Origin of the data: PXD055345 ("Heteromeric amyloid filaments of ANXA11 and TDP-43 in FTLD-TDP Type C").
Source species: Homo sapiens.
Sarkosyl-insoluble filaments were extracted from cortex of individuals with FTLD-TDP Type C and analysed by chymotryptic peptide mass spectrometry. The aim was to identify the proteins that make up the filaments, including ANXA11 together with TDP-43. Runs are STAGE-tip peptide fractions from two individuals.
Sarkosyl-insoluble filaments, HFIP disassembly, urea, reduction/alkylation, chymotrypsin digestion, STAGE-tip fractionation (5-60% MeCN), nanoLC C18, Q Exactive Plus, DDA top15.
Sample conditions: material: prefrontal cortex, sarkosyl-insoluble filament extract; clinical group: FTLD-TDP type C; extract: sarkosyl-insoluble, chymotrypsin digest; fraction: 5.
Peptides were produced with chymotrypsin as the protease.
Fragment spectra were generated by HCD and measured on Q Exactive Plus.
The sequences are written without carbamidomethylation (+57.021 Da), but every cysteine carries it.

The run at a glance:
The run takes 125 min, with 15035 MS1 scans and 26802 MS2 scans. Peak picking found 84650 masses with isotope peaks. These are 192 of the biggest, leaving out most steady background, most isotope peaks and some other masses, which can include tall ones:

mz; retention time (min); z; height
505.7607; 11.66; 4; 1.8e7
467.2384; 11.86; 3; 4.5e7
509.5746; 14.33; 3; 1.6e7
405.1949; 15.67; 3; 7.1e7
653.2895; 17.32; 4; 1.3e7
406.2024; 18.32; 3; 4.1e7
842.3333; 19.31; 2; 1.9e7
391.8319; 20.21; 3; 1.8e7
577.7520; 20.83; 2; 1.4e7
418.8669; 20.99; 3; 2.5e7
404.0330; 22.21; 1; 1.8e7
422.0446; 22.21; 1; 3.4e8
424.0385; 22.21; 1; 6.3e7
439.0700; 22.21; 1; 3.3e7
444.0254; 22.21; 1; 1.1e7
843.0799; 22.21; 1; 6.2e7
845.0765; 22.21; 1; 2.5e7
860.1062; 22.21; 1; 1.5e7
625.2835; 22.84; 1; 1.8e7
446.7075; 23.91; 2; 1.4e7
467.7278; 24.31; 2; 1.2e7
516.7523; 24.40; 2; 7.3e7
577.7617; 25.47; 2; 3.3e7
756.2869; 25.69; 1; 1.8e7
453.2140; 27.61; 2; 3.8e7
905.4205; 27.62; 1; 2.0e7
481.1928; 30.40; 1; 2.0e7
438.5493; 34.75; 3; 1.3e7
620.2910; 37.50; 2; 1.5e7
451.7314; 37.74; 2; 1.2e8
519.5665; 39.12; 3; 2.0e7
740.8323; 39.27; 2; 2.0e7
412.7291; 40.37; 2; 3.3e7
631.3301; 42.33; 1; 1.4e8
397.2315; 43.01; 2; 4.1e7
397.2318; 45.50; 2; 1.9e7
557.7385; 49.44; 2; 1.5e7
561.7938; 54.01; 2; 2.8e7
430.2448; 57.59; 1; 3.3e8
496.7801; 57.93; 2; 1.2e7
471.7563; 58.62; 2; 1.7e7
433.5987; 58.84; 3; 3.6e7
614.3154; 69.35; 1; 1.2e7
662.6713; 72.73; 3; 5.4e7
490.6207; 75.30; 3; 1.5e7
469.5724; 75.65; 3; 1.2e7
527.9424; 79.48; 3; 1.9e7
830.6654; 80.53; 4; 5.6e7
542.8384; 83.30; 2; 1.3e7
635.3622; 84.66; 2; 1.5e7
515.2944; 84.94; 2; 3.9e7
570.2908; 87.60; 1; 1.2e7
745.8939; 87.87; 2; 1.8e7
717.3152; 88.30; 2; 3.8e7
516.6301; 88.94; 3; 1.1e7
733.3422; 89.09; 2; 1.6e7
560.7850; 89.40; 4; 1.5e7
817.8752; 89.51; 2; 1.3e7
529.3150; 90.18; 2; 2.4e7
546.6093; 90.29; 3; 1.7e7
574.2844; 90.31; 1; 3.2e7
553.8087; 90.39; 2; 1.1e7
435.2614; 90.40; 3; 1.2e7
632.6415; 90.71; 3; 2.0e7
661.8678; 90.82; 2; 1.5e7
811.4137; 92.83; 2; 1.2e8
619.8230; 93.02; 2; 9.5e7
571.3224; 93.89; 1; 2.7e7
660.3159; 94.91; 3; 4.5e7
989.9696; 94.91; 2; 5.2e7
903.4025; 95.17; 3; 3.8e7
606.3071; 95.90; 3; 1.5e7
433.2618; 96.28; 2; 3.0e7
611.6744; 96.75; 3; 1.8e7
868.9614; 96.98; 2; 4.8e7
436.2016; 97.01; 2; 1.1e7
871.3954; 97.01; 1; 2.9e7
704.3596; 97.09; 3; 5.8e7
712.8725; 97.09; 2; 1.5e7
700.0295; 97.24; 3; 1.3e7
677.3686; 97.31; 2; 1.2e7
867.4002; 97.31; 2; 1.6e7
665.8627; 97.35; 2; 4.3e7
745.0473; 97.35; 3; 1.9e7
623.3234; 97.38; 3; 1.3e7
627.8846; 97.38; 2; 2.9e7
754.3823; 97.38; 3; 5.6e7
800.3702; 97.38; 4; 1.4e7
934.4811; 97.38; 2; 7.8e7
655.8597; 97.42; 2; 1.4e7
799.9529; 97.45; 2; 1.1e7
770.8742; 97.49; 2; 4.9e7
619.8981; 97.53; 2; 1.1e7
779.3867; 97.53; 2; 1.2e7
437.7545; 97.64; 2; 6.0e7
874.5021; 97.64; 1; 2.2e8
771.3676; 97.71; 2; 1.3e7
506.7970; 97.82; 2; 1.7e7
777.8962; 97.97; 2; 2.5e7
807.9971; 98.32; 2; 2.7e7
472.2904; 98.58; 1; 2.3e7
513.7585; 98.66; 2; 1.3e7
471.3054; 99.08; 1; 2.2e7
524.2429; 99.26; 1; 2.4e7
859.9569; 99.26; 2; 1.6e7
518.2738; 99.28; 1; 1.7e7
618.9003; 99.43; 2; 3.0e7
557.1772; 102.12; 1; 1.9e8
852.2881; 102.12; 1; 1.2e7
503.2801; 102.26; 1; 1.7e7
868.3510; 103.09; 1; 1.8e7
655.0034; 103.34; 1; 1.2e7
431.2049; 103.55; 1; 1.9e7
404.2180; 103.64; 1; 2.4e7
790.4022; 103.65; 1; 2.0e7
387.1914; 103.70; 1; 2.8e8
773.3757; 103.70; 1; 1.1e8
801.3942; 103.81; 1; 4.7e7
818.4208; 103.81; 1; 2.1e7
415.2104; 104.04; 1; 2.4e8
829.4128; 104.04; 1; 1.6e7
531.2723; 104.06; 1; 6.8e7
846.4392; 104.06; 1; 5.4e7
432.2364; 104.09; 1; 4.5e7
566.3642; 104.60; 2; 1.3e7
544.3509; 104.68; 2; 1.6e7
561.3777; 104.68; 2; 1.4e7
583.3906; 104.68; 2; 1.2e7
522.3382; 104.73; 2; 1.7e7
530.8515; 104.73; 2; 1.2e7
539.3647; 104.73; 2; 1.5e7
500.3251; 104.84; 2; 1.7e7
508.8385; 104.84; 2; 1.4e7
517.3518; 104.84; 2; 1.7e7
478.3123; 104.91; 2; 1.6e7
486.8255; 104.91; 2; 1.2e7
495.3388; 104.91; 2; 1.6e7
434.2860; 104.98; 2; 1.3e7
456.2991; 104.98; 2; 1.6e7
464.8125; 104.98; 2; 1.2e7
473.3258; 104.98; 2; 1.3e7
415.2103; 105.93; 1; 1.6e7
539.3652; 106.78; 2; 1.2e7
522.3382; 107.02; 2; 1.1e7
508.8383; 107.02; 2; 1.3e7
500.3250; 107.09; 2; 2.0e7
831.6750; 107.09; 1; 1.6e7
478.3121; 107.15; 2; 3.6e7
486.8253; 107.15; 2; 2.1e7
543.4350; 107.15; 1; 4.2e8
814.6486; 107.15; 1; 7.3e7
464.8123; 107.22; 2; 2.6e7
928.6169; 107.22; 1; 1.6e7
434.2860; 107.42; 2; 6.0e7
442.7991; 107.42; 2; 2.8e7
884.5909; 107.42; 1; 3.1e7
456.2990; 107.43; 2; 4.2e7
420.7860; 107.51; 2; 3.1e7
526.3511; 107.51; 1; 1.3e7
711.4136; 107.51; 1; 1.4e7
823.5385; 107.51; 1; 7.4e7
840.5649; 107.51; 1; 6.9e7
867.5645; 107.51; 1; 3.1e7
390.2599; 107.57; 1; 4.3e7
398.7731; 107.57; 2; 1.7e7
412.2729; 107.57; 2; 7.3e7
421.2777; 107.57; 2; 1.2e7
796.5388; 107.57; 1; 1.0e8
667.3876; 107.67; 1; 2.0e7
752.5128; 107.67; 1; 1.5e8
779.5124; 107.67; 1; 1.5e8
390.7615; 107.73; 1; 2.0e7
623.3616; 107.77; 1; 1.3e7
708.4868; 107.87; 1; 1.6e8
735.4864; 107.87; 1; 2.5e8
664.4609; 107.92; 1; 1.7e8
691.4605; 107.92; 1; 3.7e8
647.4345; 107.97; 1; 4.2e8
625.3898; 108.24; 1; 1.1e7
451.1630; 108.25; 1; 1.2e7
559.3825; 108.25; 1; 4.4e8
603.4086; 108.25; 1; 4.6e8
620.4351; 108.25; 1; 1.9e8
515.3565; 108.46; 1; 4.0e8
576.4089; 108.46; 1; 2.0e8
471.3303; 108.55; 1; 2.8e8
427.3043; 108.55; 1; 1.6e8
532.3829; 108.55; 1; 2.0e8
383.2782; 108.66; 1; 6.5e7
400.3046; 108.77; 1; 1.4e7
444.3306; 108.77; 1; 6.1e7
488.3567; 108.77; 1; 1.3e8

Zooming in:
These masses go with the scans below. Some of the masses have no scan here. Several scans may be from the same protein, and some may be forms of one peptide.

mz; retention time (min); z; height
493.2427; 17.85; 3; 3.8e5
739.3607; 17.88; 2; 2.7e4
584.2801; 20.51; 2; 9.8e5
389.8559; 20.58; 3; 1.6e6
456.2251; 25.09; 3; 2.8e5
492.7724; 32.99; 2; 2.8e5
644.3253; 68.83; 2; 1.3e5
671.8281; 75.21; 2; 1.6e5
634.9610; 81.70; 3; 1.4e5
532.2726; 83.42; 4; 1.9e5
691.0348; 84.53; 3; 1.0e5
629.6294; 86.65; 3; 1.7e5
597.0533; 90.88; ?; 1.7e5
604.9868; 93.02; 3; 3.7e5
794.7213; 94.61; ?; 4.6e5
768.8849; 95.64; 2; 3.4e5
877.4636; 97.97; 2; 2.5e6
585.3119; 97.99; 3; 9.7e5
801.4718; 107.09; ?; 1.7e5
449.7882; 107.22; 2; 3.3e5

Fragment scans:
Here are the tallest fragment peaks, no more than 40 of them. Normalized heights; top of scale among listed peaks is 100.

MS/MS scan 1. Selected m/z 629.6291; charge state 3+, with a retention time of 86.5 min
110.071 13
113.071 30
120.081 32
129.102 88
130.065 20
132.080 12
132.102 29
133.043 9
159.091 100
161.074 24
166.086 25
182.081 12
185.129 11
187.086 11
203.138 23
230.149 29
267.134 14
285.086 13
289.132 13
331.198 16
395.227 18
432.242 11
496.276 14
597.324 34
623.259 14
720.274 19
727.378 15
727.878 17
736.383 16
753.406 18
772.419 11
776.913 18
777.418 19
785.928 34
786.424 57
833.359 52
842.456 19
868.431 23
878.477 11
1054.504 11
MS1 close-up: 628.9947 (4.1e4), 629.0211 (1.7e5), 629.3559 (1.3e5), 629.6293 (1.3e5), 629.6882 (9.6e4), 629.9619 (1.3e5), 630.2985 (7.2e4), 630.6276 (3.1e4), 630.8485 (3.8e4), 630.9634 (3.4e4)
Peptide: GMCKENIWDGVTTKTF [firm]
Assignments: 159.091 = imm W, 833.359 = b7, 597.324 = y5, 120.081 = imm F, 230.149 = int TK, 166.086 = y1, 161.074 = a2, 868.431 = y8, 720.274 = b6, 395.227 = y3, 753.406 = y7, 736.383 = y7-NH3, 331.198 = int TTK, 267.134 = y2, 496.276 = y4, 289.132 = int CK, 1054.504 = y9, 432.242 = int TTKT, 133.043 = imm C(cam)

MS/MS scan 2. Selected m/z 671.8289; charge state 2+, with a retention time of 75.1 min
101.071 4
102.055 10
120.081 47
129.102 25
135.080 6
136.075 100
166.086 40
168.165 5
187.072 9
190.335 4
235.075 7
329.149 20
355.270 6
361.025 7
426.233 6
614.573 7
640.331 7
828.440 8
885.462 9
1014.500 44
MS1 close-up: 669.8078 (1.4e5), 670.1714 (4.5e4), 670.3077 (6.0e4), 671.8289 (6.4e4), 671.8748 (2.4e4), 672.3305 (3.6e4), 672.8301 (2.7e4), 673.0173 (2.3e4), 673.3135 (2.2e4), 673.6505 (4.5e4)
Peptide: KLLSQEEGEYF [firm]
Assignments: 136.075 = imm Y, 120.081 = imm F, 1014.500 = b9, 166.086 = y1, 329.149 = y2, 102.055 = imm E, 187.072 = int EG, 885.462 = b8, 828.440 = b7, 355.270 = b3, 101.071 = imm Q

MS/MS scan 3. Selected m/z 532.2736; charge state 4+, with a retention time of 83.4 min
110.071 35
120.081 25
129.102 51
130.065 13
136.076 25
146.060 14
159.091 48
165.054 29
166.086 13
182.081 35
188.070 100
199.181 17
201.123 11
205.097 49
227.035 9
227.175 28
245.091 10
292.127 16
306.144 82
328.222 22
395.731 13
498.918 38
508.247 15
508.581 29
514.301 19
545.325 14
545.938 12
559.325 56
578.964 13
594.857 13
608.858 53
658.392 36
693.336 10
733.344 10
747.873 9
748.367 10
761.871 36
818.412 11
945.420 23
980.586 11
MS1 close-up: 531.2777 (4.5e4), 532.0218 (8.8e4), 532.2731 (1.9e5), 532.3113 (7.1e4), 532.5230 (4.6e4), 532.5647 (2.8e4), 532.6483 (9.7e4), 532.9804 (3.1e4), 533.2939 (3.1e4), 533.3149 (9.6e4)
Peptide: DTAKGM(+15.99)LPDPKNTHIVVSW selected as M+1 [good]
Assignments: 205.097 = y1, 159.091 = imm W, 761.871 = b14^2, 110.071 = imm H, 508.581 = b14^3 isotope, 945.420 = b9, 292.127 = y2, 508.247 = b14^3, 578.964 = b16^3, 545.938 = b15^3, 818.412 = b15^2, 733.344 = b7, 693.336 = b13^2

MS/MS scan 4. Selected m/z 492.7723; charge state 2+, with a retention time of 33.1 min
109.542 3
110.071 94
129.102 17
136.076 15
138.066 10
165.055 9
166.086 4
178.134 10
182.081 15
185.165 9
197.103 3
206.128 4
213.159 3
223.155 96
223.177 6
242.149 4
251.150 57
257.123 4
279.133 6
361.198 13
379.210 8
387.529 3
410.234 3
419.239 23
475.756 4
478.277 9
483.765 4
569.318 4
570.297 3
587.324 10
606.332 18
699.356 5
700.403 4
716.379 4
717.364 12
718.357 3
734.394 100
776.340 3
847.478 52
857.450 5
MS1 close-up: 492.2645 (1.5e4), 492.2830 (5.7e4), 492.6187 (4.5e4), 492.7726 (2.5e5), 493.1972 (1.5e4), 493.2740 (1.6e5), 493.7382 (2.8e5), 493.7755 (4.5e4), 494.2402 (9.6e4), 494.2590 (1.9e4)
Peptide: HIQQVGRF [firm]
Assignments: 734.394 = y6, 223.155 = a2, 110.071 = imm H, 251.150 = b2, 847.478 = y7, 606.332 = b5, 361.198 = b3-H2O, 717.364 = y6-NH3, 478.277 = y4, 379.210 = b3, 166.086 = y1, 483.765 = p-H2O^2, 242.149 = int IQ, 257.123 = int QQ, 410.234 = b7^2

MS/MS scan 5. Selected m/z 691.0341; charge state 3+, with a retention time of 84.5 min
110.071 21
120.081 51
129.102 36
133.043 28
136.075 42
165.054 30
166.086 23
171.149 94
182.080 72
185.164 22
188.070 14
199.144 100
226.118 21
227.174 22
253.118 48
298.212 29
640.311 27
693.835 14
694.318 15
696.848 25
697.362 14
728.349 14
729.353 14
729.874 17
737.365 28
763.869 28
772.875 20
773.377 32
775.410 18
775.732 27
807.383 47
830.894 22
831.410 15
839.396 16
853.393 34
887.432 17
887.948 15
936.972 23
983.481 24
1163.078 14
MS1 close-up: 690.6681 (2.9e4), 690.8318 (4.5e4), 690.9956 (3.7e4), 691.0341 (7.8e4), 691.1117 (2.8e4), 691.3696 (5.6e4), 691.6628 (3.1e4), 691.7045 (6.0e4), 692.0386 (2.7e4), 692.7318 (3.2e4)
Peptide: VVVLSDGPALHPAHAPQISY [good]
Assignments: 199.144 = b2, 171.149 = a2, 182.080 = y1, 136.075 = imm Y, 298.212 = b3, 983.481 = y9, 936.972 = y18^2, 830.894 = y16^2, 110.071 = imm H, 226.118 = int GPA, 729.874 = y14^2, 887.432 = y17^2

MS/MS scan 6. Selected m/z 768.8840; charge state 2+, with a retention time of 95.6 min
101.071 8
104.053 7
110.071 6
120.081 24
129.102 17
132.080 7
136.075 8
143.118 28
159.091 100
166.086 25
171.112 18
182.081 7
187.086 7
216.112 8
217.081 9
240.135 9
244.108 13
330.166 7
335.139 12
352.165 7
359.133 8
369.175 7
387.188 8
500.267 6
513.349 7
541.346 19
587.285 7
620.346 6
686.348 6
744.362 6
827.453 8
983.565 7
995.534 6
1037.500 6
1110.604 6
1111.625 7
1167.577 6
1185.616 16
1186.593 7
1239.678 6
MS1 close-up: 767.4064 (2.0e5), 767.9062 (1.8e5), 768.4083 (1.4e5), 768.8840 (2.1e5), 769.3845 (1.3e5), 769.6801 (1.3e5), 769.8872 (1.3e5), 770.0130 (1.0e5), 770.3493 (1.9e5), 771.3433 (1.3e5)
Peptide: GISELQKASVDGWF [good]
Assignments: 159.091 = imm W, 143.118 = a2, 166.086 = y1, 120.081 = imm F, 171.112 = b2, 1185.616 = b12, 244.108 = int GW, 240.135 = b3-H2O, 217.081 = int SE, 359.133 = int DGW, 387.188 = b4, 216.112 = int GW-CO, 101.071 = imm Q, 827.453 = b8, 369.175 = b4-H2O, 352.165 = y2, 330.166 = int ISE, 686.348 = b13^2, 1037.500 = y9, 500.267 = b5

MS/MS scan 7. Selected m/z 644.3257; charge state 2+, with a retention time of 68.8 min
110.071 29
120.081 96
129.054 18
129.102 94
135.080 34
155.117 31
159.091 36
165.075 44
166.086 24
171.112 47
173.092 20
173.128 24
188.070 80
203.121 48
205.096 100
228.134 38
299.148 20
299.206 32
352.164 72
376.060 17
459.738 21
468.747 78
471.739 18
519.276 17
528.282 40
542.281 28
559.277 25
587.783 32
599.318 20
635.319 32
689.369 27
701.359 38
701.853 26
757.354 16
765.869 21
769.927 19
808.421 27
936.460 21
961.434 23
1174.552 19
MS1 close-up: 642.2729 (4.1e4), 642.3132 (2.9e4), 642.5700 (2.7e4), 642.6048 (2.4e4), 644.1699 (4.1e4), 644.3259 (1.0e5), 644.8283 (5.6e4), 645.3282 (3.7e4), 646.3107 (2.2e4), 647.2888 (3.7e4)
Peptide: LGGVDKHTQFW [firm]
Assignments: 205.096 = y1, 120.081 = imm F, 468.747 = b9^2, 352.164 = y2, 171.112 = b2, 228.134 = b3, 159.091 = imm W, 587.783 = y10^2, 635.319 = p-H2O^2, 110.071 = imm H, 542.281 = b10^2, 689.369 = b7-H2O, 808.421 = b8, 559.277 = y9^2, 459.738 = b9-H2O^2, 1174.552 = y10

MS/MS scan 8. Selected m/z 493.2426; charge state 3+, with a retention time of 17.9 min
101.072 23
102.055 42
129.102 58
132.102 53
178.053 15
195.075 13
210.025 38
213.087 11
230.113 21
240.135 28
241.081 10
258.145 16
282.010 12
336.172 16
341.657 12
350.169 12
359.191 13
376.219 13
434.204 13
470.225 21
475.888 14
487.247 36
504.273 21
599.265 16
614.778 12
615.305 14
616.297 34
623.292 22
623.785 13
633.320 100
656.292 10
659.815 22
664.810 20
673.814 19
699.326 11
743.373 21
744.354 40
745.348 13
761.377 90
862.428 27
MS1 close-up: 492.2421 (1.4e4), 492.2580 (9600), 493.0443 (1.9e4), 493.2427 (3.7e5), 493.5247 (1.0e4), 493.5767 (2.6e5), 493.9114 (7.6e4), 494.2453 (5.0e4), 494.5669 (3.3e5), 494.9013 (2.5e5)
Peptide: KETQETQERDTL [firm]
Assignments: 633.320 = y5, 761.377 = y6, 132.102 = y1, 102.055 = imm E, 744.354 = y6-NH3, 487.247 = b4, 616.297 = b5, 240.135 = b2-H2O, 862.428 = y7, 101.072 = imm Q, 623.292 = b10^2, 504.273 = y4, 230.113 = int TQ, 470.225 = b4-NH3, 743.373 = y6-H2O, 664.810 = b11-H2O^2, 673.814 = b11^2, 258.145 = b2, 599.265 = b5-NH3, 615.305 = y5-H2O, 359.191 = b3, 350.169 = b6-H2O^2, 614.778 = b10-NH3^2, 699.326 = b6-H2O

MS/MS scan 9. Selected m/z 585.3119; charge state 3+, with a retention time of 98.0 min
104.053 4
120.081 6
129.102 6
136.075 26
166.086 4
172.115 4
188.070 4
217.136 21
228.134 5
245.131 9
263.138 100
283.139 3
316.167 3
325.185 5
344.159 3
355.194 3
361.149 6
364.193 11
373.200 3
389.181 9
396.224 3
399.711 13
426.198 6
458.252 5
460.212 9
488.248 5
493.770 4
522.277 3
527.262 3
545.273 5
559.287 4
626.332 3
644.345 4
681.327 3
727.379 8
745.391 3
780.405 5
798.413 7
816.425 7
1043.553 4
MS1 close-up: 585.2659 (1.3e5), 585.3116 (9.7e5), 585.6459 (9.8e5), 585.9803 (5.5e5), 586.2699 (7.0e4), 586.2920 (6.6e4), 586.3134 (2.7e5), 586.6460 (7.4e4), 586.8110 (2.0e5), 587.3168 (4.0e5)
Peptide: MIAQTVTAVAGVVSYPF [firm]
Assignments: 263.138 = y2, 136.075 = imm Y, 217.136 = a2, 245.131 = b2, 727.379 = b7-H2O, 798.413 = b8-H2O, 816.425 = b8, 120.081 = imm F, 426.198 = y3, 545.273 = b5, 228.134 = int VAG, 1043.553 = b11, 644.345 = b6, 166.086 = y1, 104.053 = imm M, 626.332 = b6-H2O, 527.262 = b5-H2O, 316.167 = b3, 745.391 = b7

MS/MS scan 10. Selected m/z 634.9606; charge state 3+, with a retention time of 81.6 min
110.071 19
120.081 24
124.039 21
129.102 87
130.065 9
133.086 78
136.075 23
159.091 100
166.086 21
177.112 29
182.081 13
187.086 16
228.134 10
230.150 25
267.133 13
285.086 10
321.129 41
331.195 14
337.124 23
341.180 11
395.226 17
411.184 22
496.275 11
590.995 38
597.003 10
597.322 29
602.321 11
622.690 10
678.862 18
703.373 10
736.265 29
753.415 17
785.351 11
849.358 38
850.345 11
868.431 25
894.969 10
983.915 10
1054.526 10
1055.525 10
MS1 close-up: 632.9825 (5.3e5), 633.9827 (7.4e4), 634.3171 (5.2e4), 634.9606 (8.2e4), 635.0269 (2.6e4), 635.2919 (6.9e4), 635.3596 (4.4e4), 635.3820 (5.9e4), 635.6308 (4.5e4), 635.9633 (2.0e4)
Compared with scan 1, the neutral mass is about 15.99 Da heavier. The peaks in common include scan 1's y1, y2, y3, y4, y5, y7, y8 and y9. Shifted by that mass: scan 1's b6 to 736.265, b7 to 849.358.
Peptide: GM(+15.99)CKENIWDGVTTKTF [firm]
Assignments: 159.091 = imm W, 849.358 = b7, 597.322 = y5, 736.265 = b6, 868.431 = y8, 120.081 = imm F, 166.086 = y1, 395.226 = y3, 753.415 = y7, 331.195 = int TTK, 267.133 = y2, 496.275 = y4, 1055.525 = y9 isotope, 1054.526 = y9

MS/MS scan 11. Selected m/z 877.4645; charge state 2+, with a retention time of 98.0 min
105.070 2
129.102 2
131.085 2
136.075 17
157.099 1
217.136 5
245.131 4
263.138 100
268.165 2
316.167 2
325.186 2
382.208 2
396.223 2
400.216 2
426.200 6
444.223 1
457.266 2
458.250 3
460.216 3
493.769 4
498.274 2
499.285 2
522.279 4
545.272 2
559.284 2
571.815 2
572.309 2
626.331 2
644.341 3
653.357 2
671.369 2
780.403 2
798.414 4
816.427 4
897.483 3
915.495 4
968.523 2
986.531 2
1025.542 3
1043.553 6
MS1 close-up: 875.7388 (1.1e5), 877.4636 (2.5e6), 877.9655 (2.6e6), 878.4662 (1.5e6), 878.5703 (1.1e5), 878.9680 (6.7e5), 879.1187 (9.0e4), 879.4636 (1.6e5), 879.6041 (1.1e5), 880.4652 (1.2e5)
Same neutral mass as scan 9, at another charge and at about the same time. The peaks in common include that scan's b2, b3, b5, b6, b8, b11, y2 and y3.
Peptide: MIAQTVTAVAGVVSYPF [firm]
Assignments: 263.138 = y2, 136.075 = imm Y, 1043.553 = b11, 426.200 = y3, 217.136 = a2, 245.131 = b2, 915.495 = b9, 816.427 = b8, 798.414 = b8-H2O, 644.341 = b6, 897.483 = b9-H2O, 1025.542 = b11-H2O, 626.331 = b6-H2O, 986.531 = b10, 316.167 = b3, 545.272 = b5, 400.216 = int AQTV, 968.523 = b10-H2O, 444.223 = b4

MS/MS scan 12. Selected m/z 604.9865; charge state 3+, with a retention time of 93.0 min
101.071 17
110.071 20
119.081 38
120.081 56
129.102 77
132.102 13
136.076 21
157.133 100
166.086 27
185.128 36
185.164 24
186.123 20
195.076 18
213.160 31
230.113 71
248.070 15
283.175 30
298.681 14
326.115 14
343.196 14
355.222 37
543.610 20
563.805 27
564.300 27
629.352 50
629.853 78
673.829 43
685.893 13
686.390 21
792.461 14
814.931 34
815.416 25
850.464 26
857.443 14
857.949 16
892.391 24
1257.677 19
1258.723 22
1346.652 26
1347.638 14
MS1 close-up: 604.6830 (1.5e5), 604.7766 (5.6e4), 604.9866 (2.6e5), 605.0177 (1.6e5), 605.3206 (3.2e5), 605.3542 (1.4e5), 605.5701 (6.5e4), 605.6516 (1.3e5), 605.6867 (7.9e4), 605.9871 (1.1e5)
Peptide: ALPGKPPFLTQLHSCF [good]
Assignments: 157.133 = a2, 120.081 = imm F, 673.829 = y11^2, 185.128 = b2, 283.175 = int PGK, 166.086 = y1, 1346.652 = y11, 815.416 = b15-H2O^2, 892.391 = y7, 110.071 = imm H, 543.610 = y14^3, 101.071 = imm Q, 326.115 = y2, 343.196 = int LTQ

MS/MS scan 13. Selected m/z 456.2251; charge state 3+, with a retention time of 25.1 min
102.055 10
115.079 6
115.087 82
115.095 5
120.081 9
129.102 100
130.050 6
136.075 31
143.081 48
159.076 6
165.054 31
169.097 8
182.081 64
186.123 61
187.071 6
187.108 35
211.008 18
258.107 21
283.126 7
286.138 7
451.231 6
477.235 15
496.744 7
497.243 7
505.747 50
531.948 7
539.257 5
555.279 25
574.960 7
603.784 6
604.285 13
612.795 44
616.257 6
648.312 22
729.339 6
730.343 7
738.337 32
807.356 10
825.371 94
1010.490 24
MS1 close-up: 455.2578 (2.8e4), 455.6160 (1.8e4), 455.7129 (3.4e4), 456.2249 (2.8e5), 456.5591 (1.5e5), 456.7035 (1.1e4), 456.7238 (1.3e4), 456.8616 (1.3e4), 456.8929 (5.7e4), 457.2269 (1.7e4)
Peptide: AADVGKSGTEREF [firm]
Assignments: 825.371 = y7, 115.087 = a2, 186.123 = int GK, 505.747 = y9^2, 143.081 = b2, 612.795 = y11^2, 738.337 = y6, 555.279 = y10^2, 1010.490 = y9, 648.312 = y12^2, 258.107 = b3, 477.235 = y8^2, 604.285 = y11-NH3^2, 102.055 = imm E, 807.356 = y7-H2O, 120.081 = imm F, 286.138 = int ADV, 497.243 = y9-H2O^2 isotope, 496.744 = y9-H2O^2, 187.071 = int AD, 159.076 = int GT, 451.231 = y3, 603.784 = y11-H2O^2

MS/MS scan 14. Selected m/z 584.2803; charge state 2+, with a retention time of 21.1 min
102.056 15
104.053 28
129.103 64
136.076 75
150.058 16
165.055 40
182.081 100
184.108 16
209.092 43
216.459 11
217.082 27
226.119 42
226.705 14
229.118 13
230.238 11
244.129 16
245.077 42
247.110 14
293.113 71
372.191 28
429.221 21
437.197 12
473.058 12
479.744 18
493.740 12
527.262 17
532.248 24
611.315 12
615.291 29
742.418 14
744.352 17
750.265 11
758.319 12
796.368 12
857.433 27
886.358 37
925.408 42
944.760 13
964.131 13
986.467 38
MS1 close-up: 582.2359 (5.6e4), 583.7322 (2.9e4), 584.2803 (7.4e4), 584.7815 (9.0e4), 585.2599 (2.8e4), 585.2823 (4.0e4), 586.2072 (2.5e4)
Peptide: NKEKEIDEY [good]
Assignments: 182.081 = y1, 136.076 = imm Y, 293.113 = y2-H2O, 226.119 = b2-NH3, 925.408 = y7, 245.077 = int DE, 986.467 = b8, 372.191 = b3, 857.433 = b7, 217.082 = int DE-CO, 429.221 = b7^2, 527.262 = y8^2, 102.056 = imm E, 742.418 = b6, 229.118 = int ID, 796.368 = y6, 493.740 = b8^2, 611.315 = b5-H2O

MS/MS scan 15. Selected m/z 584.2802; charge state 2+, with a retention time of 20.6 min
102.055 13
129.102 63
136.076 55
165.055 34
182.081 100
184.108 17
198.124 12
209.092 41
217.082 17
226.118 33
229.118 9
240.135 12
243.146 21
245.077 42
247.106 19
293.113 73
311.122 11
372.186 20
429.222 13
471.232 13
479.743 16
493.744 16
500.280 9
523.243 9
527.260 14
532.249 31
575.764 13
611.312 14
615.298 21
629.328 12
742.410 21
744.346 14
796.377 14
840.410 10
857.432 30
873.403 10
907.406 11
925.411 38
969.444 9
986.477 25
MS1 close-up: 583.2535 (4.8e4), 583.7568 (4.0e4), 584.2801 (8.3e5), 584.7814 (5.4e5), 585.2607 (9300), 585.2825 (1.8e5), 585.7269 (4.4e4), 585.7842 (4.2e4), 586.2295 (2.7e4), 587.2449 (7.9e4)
Same precursor as scan 14. Recurring here: scan 14's b7, b7^2, b8, b8^2, y1, y6, y7 and y8^2.
Peptide: NKEKEIDEY [good]
Assignments: 182.081 = y1, 293.113 = y2-H2O, 136.076 = imm Y, 245.077 = int DE, 925.411 = y7, 226.118 = b2-NH3, 857.432 = b7, 986.477 = b8, 742.410 = b6, 243.146 = b2, 372.186 = b3, 217.082 = int DE-CO, 493.744 = b8^2, 611.312 = b5-H2O, 527.260 = y8^2, 796.377 = y6, 429.222 = b7^2, 575.764 = p-NH3^2, 102.055 = imm E, 629.328 = b5, 311.122 = y2, 907.406 = y7-H2O, 840.410 = b7-NH3, 500.280 = b4, 229.118 = int ID, 969.444 = b8-NH3

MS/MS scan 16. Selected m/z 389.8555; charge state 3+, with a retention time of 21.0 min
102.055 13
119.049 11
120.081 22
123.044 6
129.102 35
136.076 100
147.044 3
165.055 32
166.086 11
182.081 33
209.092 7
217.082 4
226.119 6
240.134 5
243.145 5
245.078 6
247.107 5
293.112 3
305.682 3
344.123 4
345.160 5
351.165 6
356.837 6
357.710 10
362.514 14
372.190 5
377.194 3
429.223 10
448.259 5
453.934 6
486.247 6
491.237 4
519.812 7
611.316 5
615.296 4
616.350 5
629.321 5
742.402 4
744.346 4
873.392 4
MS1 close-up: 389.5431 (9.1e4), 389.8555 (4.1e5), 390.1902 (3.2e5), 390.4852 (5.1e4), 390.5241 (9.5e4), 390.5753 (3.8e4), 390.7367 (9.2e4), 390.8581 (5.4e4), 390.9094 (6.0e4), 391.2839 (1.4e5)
Same neutral mass as scan 15, in a different charge state and at about the same time. The peaks in common include scan 15's b2, b3, b5, b6, b7^2 and y1.
Peptide: NKEKEIDEY [good]
Assignments: 136.076 = imm Y, 182.081 = y1, 102.055 = imm E, 429.223 = b7^2, 245.078 = int DE, 226.119 = b2-NH3, 372.190 = b3, 629.321 = b5, 243.145 = b2, 611.316 = b5-H2O, 217.082 = int DE-CO, 742.402 = b6, 293.112 = y2-H2O

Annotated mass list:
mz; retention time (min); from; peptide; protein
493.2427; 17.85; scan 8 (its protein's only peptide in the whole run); KETQETQERDTL; MTIF3 (rests on one peptide)
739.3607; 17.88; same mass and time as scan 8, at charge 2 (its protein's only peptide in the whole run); KETQETQERDTL; MTIF3 (rests on one peptide)
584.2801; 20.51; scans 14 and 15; NKEKEIDEY; -
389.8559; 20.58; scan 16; NKEKEIDEY; -
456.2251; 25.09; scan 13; AADVGKSGTEREF; SLC25A6
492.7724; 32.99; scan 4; HIQQVGRF; PRKCB
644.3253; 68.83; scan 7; LGGVDKHTQFW; SLC25A6
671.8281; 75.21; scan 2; KLLSQEEGEYF; PRKCB
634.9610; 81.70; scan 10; GM(+15.99)CKENIWDGVTTKTF; PRKCB
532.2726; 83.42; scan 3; DTAKGM(+15.99)LPDPKNTHIVVSW selected as M+1; SLC25A6
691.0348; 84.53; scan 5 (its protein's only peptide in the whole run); VVVLSDGPALHPAHAPQISY; NCK2 (rests on one peptide)
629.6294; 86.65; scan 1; GMCKENIWDGVTTKTF; PRKCB
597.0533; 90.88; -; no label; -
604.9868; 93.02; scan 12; ALPGKPPFLTQLHSCF; PRKCB
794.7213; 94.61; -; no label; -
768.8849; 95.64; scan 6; GISELQKASVDGWF; PRKCB
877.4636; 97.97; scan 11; MIAQTVTAVAGVVSYPF; SLC25A6
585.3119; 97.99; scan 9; MIAQTVTAVAGVVSYPF; SLC25A6
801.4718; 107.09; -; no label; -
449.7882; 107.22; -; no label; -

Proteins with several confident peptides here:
- Scans 1, 2, 4, 6, 10 and 12: 5 peptides of Protein kinase C beta type (PRKCB, P05771). These scans cover residues 262-286, 395-410, 431-438 and 486-501 of its 671 residues.
- Scans 3, 7, 9, 11 and 13: 4 peptides of ADP/ATP translocase 3 (SLC25A6, P12236). These scans cover residues 100-110, 142-154 and 196-231 of its 298 residues.